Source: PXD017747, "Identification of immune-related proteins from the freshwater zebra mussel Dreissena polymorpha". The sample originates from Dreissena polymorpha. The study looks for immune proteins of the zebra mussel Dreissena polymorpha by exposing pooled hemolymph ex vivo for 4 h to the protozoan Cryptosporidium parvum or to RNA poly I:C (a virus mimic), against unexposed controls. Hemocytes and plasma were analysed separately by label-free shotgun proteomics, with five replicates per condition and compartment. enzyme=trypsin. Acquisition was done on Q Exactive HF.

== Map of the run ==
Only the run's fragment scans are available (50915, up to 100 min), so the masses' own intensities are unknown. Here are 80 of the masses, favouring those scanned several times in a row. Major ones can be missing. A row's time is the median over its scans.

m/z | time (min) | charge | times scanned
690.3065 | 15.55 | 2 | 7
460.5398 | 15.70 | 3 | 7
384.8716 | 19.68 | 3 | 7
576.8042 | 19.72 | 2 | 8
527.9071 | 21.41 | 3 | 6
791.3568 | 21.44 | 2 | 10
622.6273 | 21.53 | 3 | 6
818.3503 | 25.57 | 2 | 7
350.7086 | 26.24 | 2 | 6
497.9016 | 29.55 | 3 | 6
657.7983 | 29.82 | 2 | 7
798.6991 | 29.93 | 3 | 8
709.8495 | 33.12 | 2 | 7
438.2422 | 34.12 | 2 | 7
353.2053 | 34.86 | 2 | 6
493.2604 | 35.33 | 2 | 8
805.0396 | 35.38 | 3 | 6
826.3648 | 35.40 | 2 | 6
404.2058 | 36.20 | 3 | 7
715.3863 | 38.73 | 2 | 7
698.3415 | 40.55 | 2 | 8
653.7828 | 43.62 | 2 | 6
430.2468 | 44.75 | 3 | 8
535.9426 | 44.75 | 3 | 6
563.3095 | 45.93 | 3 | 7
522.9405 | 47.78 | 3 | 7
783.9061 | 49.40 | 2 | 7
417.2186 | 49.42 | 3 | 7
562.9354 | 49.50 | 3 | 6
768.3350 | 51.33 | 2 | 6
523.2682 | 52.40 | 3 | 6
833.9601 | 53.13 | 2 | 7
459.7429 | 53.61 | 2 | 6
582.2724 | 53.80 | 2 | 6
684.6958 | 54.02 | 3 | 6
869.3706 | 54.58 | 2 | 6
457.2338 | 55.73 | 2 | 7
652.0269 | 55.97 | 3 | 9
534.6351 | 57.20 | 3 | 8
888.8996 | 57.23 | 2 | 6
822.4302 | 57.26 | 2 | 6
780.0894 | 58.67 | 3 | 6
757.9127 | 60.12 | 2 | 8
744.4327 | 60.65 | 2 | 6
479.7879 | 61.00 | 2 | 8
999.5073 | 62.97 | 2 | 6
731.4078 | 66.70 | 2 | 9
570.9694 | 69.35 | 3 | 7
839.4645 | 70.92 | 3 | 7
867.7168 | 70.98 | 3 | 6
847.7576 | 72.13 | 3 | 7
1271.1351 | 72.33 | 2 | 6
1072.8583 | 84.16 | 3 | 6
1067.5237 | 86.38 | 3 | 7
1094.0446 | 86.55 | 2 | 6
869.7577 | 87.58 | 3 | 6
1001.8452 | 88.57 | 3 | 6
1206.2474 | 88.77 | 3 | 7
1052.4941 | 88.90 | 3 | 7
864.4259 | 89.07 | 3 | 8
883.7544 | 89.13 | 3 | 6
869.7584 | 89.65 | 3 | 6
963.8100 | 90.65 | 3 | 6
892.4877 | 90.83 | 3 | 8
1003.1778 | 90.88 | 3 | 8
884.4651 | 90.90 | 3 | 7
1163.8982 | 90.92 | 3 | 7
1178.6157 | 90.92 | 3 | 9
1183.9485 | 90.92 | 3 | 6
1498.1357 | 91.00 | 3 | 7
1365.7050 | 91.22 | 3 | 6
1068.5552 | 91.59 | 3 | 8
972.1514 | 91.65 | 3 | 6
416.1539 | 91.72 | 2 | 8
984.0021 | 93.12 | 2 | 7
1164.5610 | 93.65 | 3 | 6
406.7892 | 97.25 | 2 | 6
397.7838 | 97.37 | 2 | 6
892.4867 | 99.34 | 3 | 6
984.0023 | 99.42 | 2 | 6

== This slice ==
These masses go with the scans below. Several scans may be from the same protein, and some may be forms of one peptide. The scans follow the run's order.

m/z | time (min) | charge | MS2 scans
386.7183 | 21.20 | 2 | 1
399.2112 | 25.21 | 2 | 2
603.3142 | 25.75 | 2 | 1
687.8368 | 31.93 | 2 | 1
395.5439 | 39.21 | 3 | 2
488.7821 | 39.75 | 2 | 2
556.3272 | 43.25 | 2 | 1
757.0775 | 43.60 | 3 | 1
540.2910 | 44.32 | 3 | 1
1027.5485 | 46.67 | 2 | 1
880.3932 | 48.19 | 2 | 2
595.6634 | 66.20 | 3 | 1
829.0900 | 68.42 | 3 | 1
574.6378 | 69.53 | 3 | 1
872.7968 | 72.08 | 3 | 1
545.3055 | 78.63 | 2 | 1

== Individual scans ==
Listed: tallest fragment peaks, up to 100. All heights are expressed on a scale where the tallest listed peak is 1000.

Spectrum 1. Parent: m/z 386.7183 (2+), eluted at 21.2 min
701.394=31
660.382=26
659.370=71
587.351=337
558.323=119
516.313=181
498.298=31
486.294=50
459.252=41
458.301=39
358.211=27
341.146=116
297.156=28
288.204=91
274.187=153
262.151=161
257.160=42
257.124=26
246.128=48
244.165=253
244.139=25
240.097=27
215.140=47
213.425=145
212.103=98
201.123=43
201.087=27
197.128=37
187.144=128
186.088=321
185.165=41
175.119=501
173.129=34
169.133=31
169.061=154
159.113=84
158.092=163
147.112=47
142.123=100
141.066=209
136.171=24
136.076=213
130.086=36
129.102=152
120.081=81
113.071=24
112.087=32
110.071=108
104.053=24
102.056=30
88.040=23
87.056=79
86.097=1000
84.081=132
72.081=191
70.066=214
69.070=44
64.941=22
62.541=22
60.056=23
Assignment: ANAEIVR 80%; alternatively something unlisted 20%
From: Mitochondria-eating protein C-terminal domain-containing protein (DPMN_111961, A0A9D4KEU5), if the peptide is right
Fragment ions:
72.081 Imm-V
86.097 Imm-L/I
87.056 Imm-N
102.056 Imm-E
112.087 Imm-R-NH3
158.092 a2
169.061 b2-NH3
175.119 y1
186.088 b2
201.087 int AE
240.097 b3-NH3
257.124 b3
257.160 y2-NH3
274.187 y2
498.298 y4-H2O
516.313 y4
587.351 y5
701.394 y6

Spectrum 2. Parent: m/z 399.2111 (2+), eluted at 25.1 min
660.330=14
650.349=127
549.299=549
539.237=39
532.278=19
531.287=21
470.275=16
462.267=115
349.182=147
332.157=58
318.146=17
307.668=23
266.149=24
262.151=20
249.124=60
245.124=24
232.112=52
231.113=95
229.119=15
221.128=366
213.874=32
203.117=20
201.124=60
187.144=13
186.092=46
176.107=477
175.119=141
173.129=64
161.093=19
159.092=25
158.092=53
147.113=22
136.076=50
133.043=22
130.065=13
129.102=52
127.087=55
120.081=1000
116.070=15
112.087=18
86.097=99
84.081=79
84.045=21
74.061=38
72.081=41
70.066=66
Assignment: FTSLSSR 98%
From: Actin-interacting protein 1 (DPMN_067176, A0A9D4BL51)
Fragment ions:
74.061 Imm-T
86.097 Imm-L/I
112.087 Imm-R-NH3
120.081 Imm-F
158.092 y1-NH3
173.129 int SL-CO
175.119 y1
201.124 int SL
221.128 a2
231.113 b2-H2O
245.124 y2-NH3
249.124 b2
262.151 y2
266.149 y5-H2O^2+
318.146 b3-H2O
332.157 y3-NH3
349.182 y3
462.267 y4
531.287 y5-H2O
549.299 y5
650.349 y6

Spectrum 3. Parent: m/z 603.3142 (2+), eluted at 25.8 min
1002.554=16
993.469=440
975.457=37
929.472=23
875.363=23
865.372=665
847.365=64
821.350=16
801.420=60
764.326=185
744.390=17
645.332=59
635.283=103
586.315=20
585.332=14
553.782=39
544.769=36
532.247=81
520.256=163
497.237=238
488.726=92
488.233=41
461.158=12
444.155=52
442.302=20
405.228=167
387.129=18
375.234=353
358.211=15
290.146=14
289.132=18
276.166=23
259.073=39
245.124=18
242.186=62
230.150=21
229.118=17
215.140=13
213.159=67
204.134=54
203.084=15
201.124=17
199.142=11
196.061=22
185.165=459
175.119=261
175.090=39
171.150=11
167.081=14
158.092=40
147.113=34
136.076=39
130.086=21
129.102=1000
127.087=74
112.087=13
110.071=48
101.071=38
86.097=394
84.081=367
Assignment: VIKTEDDVMR 99%
From: Actin-interacting protein 1 (DPMN_067176, A0A9D4BL51)
Fragment ions:
84.081 Imm-K-NH3
86.097 Imm-L/I
112.087 Imm-R-NH3
158.092 y1-NH3
175.119 y1
185.165 a2
213.159 b2
230.150 int KT
242.186 int IK
289.132 y2-NH3
405.228 y3
442.302 b4
488.233 y8-H2O^2+
488.726 y8-NH3^2+
497.237 y8^2+
520.256 y4
544.769 y9-H2O^2+
553.782 y9^2+
635.283 y5
764.326 y6
847.365 y7-H2O
865.372 y7
975.457 y8-H2O
993.469 y8

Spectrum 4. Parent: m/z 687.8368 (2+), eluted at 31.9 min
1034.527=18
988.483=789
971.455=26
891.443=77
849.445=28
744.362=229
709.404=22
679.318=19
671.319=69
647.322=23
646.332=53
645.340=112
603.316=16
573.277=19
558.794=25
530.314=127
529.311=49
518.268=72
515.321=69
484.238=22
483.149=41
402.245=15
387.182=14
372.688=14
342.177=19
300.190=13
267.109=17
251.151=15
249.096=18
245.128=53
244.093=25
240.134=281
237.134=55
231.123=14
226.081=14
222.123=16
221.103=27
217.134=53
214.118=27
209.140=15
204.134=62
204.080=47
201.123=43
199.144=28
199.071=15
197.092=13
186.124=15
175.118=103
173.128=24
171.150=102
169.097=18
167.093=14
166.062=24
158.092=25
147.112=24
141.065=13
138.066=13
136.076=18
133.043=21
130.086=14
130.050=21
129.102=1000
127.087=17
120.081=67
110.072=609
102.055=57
Assignment: (ac)-SEKPFPESQGAR 99%
From: Cystathionine beta-synthase (DPMN_058196, A0A9D4C1J5)
Fragment ions:
102.055 a1
120.081 Imm-F
130.050 b1
158.092 y1-NH3
175.118 y1
372.688 y7^2+
387.182 b3
484.238 b4
518.268 y5
558.794 y10^2+
679.318 parent-NH3^2+
744.362 y7
891.443 y8
971.455 y9-NH3
988.483 y9

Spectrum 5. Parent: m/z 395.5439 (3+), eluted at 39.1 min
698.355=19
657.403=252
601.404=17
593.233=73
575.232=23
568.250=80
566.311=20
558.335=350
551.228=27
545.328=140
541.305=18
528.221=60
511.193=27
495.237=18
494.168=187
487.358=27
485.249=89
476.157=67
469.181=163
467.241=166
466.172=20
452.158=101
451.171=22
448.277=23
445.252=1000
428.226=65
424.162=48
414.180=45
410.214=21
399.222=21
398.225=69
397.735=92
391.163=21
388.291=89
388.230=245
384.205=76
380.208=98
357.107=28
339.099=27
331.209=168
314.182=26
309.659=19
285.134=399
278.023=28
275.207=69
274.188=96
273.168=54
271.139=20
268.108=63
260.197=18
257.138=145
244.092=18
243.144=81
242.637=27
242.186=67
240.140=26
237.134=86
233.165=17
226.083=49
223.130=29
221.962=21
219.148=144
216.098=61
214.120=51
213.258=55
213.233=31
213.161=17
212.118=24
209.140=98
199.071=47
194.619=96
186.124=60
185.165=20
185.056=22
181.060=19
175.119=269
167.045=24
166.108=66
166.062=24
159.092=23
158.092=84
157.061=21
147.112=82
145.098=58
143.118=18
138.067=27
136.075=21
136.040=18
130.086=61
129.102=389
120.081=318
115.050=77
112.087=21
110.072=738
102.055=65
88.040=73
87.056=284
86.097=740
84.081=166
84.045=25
Assignment: NEFHVLGGGVR 99%
From: Actin-interacting protein 1 (DPMN_067176, A0A9D4BL51)
Fragment ions:
84.045 Imm-E-H2O
86.097 Imm-L/I
87.056 a1
102.055 Imm-E
110.072 Imm-H
112.087 Imm-R-NH3
115.050 int GG
120.081 Imm-F
158.092 y1-NH3
166.108 y3^2+
175.119 y1
185.165 int VL-CO
194.619 y4^2+
209.140 int HV-CO
213.161 int VL
214.120 int GGV
216.098 a2
223.130 y5^2+
226.083 b2-H2O
237.134 int HV
244.092 b2
257.138 int FH-CO
271.139 int GGGV
274.188 y2
285.134 int FH
314.182 y3-NH3
331.209 y3
384.205 int FHV
388.230 y4
391.163 b3
397.735 y8^2+
414.180 int EFH
428.226 y5-NH3
445.252 y5
511.193 b4-NH3
528.221 b4
541.305 y6-NH3
558.335 y6
657.403 y7

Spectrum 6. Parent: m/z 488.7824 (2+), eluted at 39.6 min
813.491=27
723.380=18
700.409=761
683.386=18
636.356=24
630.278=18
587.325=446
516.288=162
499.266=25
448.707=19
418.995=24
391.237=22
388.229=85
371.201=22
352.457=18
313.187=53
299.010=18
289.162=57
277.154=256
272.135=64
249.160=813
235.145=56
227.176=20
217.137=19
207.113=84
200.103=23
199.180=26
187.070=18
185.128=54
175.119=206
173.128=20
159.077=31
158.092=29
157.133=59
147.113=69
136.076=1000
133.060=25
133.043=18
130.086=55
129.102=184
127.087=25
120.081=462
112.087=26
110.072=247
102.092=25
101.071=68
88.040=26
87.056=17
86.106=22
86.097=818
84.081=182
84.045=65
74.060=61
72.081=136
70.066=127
Assignment: YIIAQVNR 99%
From: Acetyl-CoA hydrolase (DPMN_118907, A0A9D4GI90)
Fragment ions:
72.081 Imm-V
84.045 Imm-Q-NH3
86.097 Imm-L/I
87.056 Imm-N
101.071 Imm-Q
112.087 Imm-R-NH3
136.076 Imm-Y
157.133 int IA-CO
158.092 y1-NH3
175.119 y1
185.128 int IA
199.180 int II-CO
200.103 int AQ
227.176 int II
249.160 a2
272.135 y2-NH3
277.154 b2
289.162 y2
313.187 int IAQ
371.201 y3-NH3
388.229 y3
499.266 y4-NH3
516.288 y4
587.325 y5
683.386 y6-NH3
700.409 y6
813.491 y7

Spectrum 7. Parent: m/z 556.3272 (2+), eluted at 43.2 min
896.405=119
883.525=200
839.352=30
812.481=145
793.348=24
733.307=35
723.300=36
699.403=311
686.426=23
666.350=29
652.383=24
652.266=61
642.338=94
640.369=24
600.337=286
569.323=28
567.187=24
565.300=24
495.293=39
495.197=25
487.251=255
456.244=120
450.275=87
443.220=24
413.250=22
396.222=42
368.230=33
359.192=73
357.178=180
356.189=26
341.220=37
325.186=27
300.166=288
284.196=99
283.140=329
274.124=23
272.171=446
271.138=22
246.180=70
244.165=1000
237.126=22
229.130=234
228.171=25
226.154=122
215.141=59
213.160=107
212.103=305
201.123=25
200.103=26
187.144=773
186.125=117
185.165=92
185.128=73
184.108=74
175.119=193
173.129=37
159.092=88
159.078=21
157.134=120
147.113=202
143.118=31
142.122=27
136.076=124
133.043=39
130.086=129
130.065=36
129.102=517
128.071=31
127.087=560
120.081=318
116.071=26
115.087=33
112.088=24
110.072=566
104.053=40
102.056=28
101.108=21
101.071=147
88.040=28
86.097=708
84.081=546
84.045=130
Assignment: GK(carb)AIVLGADPK 85%; alternatively something unlisted 15%
From: Actin-interacting protein 1 (DPMN_067176, A0A9D4BL51)
Fragment ions:
84.081 Imm-K-NH3
86.097 Imm-L/I
88.040 Imm-D
101.108 Imm-K
129.102 y1-H2O
130.086 y1-NH3
147.113 y1
157.134 int AI-CO
185.128 int AI
185.165 int IV-CO
212.103 b2-NH3
213.160 int IV
226.154 y2-H2O
229.130 b2
244.165 y2
272.171 a3
283.140 b3-NH3
284.196 int AIV
300.166 b3
341.220 int VLGA
357.178 int LGAD
359.192 y3
368.230 b8-H2O^2+
396.222 b4-NH3
413.250 b4
487.251 y5
495.293 b5-NH3
600.337 y6
699.403 y7
812.481 y8
883.525 y9

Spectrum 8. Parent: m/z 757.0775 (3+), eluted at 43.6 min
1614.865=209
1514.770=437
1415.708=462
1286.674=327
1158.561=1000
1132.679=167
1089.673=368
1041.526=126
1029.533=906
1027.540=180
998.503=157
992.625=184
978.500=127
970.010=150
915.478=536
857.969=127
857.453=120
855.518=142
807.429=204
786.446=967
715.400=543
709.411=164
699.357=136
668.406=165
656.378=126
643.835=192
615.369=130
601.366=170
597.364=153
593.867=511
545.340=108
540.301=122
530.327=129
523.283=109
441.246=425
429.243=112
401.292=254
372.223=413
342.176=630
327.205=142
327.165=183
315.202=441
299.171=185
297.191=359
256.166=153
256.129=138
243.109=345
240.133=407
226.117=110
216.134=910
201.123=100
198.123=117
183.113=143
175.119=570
Assignment: SKVNQVVVEKENEANAELLR 99%
From: Sushi domain-containing protein (DPMN_063410, A0A9D4CBD6)
Fragment ions:
175.119 y1
198.123 b2-H2O
216.134 b2
243.109 int NQ
297.191 b3-H2O
315.202 b3
327.205 int QVV
342.176 int VNQ
401.292 y3
429.243 b4
441.246 int VNQV
530.327 y4
601.366 y5
643.835 y11^2+
656.378 b6
699.357 y12-H2O^2+
715.400 y6
786.446 y7
807.429 y14^2+
915.478 y8
1027.540 y18^2+
1029.533 y9
1158.561 y10
1286.674 y11
1415.708 y12
1514.770 y13

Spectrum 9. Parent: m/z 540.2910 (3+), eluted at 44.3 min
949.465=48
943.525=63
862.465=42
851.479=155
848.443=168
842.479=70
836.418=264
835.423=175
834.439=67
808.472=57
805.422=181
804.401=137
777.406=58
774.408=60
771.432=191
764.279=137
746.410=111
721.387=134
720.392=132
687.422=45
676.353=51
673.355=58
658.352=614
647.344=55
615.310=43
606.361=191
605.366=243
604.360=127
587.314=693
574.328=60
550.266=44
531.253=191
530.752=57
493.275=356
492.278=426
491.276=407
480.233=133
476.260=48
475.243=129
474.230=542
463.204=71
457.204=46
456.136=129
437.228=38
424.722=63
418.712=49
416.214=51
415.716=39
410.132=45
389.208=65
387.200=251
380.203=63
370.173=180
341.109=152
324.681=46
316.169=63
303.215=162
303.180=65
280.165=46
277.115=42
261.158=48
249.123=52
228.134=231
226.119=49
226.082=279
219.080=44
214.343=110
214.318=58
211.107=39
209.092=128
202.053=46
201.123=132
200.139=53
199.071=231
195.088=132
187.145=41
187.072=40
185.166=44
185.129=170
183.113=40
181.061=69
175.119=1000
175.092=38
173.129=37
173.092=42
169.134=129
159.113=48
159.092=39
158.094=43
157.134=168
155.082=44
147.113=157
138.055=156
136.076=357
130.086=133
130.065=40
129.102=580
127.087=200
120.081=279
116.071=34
Assignment: GHNK(carb)PVTALALSPDR 90%
From: Actin-interacting protein 1 (DPMN_067176, A0A9D4BL51)
Fragment ions:
158.094 y1-NH3
175.119 y1
195.088 b2
370.173 y3-NH3
380.203 b7-H2O^2+
387.200 y3
389.208 b7^2+
415.716 b8-H2O^2+
416.214 b8-NH3^2+
424.722 b8^2+
457.204 y4-NH3
463.204 b4-NH3
474.230 y4
480.233 b4
587.314 y5
658.352 y6
676.353 b6
771.432 y7
777.406 b7
842.479 y8
848.443 b8
943.525 y9

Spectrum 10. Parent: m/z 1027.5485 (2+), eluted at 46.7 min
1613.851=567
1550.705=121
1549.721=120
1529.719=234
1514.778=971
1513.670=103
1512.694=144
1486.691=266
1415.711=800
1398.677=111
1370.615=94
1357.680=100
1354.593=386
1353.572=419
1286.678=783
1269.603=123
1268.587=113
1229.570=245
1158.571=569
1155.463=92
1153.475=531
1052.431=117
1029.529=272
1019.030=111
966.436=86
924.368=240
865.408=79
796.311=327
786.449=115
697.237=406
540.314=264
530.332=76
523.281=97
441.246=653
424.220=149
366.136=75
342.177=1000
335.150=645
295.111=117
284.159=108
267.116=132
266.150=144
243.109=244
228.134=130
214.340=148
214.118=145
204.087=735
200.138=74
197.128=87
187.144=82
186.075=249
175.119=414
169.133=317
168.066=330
Assignment: VNQVVVEKENEANAELIR 50%; alternatively VNQVVVEKENEANAELLR 50%
The sequence fits with Ile and with Leu.
From: Sushi domain-containing protein (DPMN_063410, A0A9D4CBD6)
Fragment ions, assuming the first:
175.119 y1
200.138 int QV-CO
214.118 b2
228.134 int QV
243.109 int NQ
342.177 b3
424.220 b4-NH3
441.246 b4
523.281 b5-NH3
530.332 y4
540.314 b5
786.449 y7
1019.030 parent-NH3^2+
1029.529 y9
1158.571 y10
1286.678 y11
1398.677 y12-NH3
1415.711 y12
1514.778 y13
1613.851 y14

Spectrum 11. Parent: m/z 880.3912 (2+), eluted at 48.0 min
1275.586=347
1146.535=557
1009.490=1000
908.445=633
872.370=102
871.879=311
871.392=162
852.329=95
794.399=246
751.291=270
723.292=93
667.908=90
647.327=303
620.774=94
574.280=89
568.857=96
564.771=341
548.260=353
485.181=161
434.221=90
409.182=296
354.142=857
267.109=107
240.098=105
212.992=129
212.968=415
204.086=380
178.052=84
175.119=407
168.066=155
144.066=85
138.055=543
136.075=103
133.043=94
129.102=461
Assignment: (pyro)-QQNMEHTNFVNC(cam)VR 90%
From: Actin-interacting protein 1 (DPMN_067176, A0A9D4BL51)
Fragment ions:
133.043 Imm-C(cam)
175.119 y1
240.098 b2
267.109 int EH
354.142 b3
434.221 y3
485.181 b4
548.260 y4
564.771 y9-H2O^2+
647.327 y5
723.292 a6
751.291 b6
794.399 y6
852.329 b7
871.392 parent-H2O^2+
871.879 parent-NH3^2+
908.445 y7
1009.490 y8
1146.535 y9
1275.586 y10

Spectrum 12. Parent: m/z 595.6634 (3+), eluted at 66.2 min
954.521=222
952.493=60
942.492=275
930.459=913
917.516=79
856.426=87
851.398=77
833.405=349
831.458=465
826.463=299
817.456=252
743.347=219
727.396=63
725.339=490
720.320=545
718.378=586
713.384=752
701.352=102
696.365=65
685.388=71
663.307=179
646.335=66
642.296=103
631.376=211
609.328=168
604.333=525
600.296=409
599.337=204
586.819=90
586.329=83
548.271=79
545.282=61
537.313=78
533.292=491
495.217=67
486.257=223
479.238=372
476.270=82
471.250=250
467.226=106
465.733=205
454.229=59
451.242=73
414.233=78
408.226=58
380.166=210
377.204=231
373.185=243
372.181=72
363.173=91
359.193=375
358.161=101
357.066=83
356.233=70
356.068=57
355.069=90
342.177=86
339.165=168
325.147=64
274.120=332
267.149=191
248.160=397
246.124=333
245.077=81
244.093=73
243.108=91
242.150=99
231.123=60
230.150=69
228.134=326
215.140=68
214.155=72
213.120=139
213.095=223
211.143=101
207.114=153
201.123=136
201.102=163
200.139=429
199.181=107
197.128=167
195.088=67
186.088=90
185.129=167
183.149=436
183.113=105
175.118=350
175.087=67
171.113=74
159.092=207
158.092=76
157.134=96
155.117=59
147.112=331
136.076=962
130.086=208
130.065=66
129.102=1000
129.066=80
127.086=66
Assignment: NLKAE(co2)LLQLNAGVETK 45%; alternatively NLKAE(co2)ILQLNAGVETK 20%; alternatively something unlisted 35%
The sequence fits with Ile and with Leu.
From: Sushi domain-containing protein (DPMN_063410, A0A9D4CBD6), if the peptide is right
Fragment ions, assuming the first:
129.102 y1-H2O
130.086 y1-NH3
147.112 y1
200.139 a2
228.134 b2
230.150 y2-H2O
243.108 int NAG
248.160 y2
267.149 y5^2+
342.177 int NAGV
356.233 b3
358.161 int AE(co2)L
359.193 y3-H2O
377.204 y3
471.250 y9-H2O^2+
476.270 y4
486.257 int LKAE(co2)
533.292 y5
586.329 y6-H2O
600.296 b5
604.333 y6
685.388 a6
696.365 b6-NH3
701.352 y7-NH3
713.384 b6
718.378 y7
826.463 b7
831.458 y8
942.492 y9-NH3
954.521 b8

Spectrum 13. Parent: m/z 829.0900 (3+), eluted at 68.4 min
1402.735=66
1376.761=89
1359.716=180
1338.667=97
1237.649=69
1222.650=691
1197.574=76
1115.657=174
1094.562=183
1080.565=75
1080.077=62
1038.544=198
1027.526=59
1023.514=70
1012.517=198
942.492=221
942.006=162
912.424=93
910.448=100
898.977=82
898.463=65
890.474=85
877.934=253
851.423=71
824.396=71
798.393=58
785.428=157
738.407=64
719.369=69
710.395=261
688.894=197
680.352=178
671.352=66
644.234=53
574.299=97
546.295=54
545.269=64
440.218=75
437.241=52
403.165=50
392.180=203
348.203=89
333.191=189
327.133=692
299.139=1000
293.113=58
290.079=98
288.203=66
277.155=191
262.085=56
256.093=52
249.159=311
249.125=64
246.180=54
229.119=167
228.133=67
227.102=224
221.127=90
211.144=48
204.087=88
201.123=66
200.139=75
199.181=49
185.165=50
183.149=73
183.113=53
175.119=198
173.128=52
Assignment: YYLYSPEPIHPLPDRVPDWK 99%
From: Acetyl-CoA hydrolase (DPMN_118907, A0A9D4GI90)
Fragment ions:
183.149 int PI-CO
211.144 int PI
227.102 int PE
249.159 int YL-CO
277.155 int YL
299.139 a2
327.133 b2
333.191 y2
348.203 int PIH
437.241 int PEPI
440.218 b3
545.269 y4
574.299 int PEPIH
671.352 y11-H2O^2+
680.352 y11^2+
785.428 y13^2+
898.463 y15^2+
942.006 y16^2+
1012.517 y8
1023.514 y17^2+
1080.077 y18^2+
1222.650 y10
1359.716 y11

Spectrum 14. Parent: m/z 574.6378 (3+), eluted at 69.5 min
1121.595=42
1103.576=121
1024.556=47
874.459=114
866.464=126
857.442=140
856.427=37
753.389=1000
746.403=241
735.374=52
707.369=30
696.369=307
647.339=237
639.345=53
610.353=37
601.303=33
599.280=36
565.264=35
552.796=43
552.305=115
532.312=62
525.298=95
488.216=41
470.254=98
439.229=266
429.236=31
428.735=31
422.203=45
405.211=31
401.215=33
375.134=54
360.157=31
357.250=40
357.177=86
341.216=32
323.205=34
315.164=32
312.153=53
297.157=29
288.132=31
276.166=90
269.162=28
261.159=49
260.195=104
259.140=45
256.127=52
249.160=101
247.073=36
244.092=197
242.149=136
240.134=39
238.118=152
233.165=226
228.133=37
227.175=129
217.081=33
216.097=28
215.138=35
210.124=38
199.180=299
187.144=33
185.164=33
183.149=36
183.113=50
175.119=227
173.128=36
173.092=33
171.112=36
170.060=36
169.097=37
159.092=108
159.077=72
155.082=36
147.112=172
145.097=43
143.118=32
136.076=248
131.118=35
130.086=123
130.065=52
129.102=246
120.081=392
Assignment: no confident match

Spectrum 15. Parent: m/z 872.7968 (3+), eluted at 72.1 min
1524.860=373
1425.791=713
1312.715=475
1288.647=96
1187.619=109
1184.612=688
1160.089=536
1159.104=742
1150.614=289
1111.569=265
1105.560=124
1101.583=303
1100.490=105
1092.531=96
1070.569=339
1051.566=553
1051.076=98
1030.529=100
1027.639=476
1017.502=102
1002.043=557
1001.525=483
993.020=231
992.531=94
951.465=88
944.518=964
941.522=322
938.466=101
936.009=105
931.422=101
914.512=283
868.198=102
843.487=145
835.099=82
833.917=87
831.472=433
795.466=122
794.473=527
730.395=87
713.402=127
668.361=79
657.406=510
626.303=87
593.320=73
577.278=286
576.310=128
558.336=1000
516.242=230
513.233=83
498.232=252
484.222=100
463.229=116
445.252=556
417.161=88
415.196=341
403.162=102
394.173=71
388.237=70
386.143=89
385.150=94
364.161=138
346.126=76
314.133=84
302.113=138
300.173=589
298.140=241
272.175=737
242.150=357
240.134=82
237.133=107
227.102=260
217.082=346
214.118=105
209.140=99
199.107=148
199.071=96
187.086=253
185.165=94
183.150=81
Relative to scan 5, this peptide measures about 1431.76 Da heavier. Recurring here: that scan's y4, y5, y6 and y7.
Assignment: IWDTVNPEHVLKNEFHVLGGGVR 99%
From: Actin-interacting protein 1 (DPMN_067176, A0A9D4BL51)
Fragment ions:
199.071 int DT-H2O
199.107 int PE-CO
209.140 int HV-CO
214.118 int VN
217.082 int DT
227.102 int PE
237.133 int HV
272.175 a2
300.173 b2
302.113 int WD
364.161 int PEH
385.150 int WDT-H2O
388.237 y4
403.162 int WDT
415.196 b3
445.252 y5
463.229 int PEHV
498.232 b4-H2O
516.242 b4
558.336 y6
576.310 int PEHVL
657.406 y7
713.402 y13^2+
794.473 y8
831.472 y15^2+
835.099 y22^3+
936.009 y17-NH3^2+
941.522 y9
944.518 y17^2+
992.531 y18-H2O^2+
993.020 y18-NH3^2+
1001.525 y18^2+
1051.076 y19^2+
1070.569 y10
1092.531 b9
1101.583 y20^2+
1150.614 y21-NH3^2+
1159.104 y21^2+
1184.612 y11
1312.715 y12
1425.791 y13
1524.860 y14

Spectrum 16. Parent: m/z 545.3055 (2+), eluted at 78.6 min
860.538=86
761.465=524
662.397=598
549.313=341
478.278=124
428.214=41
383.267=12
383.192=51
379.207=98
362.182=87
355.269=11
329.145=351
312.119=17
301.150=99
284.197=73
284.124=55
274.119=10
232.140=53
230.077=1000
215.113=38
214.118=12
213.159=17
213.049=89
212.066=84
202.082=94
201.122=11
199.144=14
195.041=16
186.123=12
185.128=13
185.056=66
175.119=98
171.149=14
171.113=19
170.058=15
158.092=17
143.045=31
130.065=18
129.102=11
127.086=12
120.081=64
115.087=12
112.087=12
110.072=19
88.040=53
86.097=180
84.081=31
Assignment: DNVVLAVFGR 75%; alternatively something unlisted 25%
Fragment ions:
86.097 Imm-L/I
88.040 a1
112.087 Imm-R-NH3
120.081 Imm-F
158.092 y1-NH3
171.113 int AV
171.149 int VV-CO
175.119 y1
185.128 int LA
186.123 int NV-CO
199.144 int VV
202.082 a2
212.066 b2-H2O
213.049 b2-NH3
213.159 int VL
214.118 int NV
215.113 y2-NH3
230.077 b2
232.140 y2
284.197 int VLA
301.150 a3
312.119 b3-NH3
329.145 b3
362.182 y3-NH3
379.207 y3
383.267 int VVLA
428.214 b4
478.278 y4
549.313 y5
662.397 y6
761.465 y7
860.538 y8

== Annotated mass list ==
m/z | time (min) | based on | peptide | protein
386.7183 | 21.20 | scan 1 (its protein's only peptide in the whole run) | ANAEIVR (uncertain) | Mitochondria-eating protein C-terminal domain-containing protein (A0A9D4KEU5), if the peptide is right (rests on one peptide)
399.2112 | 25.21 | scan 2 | FTSLSSR | Actin-interacting protein 1 (A0A9D4BL51)
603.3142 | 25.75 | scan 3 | VIKTEDDVMR | Actin-interacting protein 1 (A0A9D4BL51)
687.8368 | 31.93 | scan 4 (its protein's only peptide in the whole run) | (ac)-SEKPFPESQGAR | Cystathionine beta-synthase (A0A9D4C1J5) (rests on one peptide)
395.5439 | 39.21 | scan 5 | NEFHVLGGGVR | Actin-interacting protein 1 (A0A9D4BL51)
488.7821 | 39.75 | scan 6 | YIIAQVNR | Acetyl-CoA hydrolase (A0A9D4GI90)
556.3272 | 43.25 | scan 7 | GK(carb)AIVLGADPK | Actin-interacting protein 1 (A0A9D4BL51)
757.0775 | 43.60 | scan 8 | SKVNQVVVEKENEANAELLR | Sushi domain-containing protein (A0A9D4CBD6)
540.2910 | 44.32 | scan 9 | GHNK(carb)PVTALALSPDR | Actin-interacting protein 1 (A0A9D4BL51)
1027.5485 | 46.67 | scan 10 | VNQVVVEKENEANAELIR (I or L uncertain) | Sushi domain-containing protein (A0A9D4CBD6)
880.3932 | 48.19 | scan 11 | (pyro)-QQNMEHTNFVNC(cam)VR | Actin-interacting protein 1 (A0A9D4BL51)
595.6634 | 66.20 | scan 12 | NLKAE(co2)LLQLNAGVETK (only a guess) | Sushi domain-containing protein (A0A9D4CBD6), if the peptide is right
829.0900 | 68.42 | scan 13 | YYLYSPEPIHPLPDRVPDWK | Acetyl-CoA hydrolase (A0A9D4GI90)
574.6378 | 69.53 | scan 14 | unassigned | -
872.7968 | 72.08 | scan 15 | IWDTVNPEHVLKNEFHVLGGGVR | Actin-interacting protein 1 (A0A9D4BL51)
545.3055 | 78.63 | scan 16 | DNVVLAVFGR (uncertain) | -

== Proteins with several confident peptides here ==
- Scans 2, 3, 5, 7, 9, 11 and 15: 7 peptides of Actin-interacting protein 1 (DPMN_067176, A0A9D4BL51). These scans cover residues 19-29, 85-107, 184-197, 321-335, 391-397 and 482-491 of its 607 residues.
- Scans 6 and 13: 2 peptides of Acetyl-CoA hydrolase (DPMN_118907, A0A9D4GI90). These scans cover residues 26-45 and 185-192 of its 411 residues.
- Scans 8 and 10: 2 peptides of Sushi domain-containing protein (DPMN_063410, A0A9D4CBD6). These scans cover residues 121-140 of its 411 residues. Scan 12 may belong here too.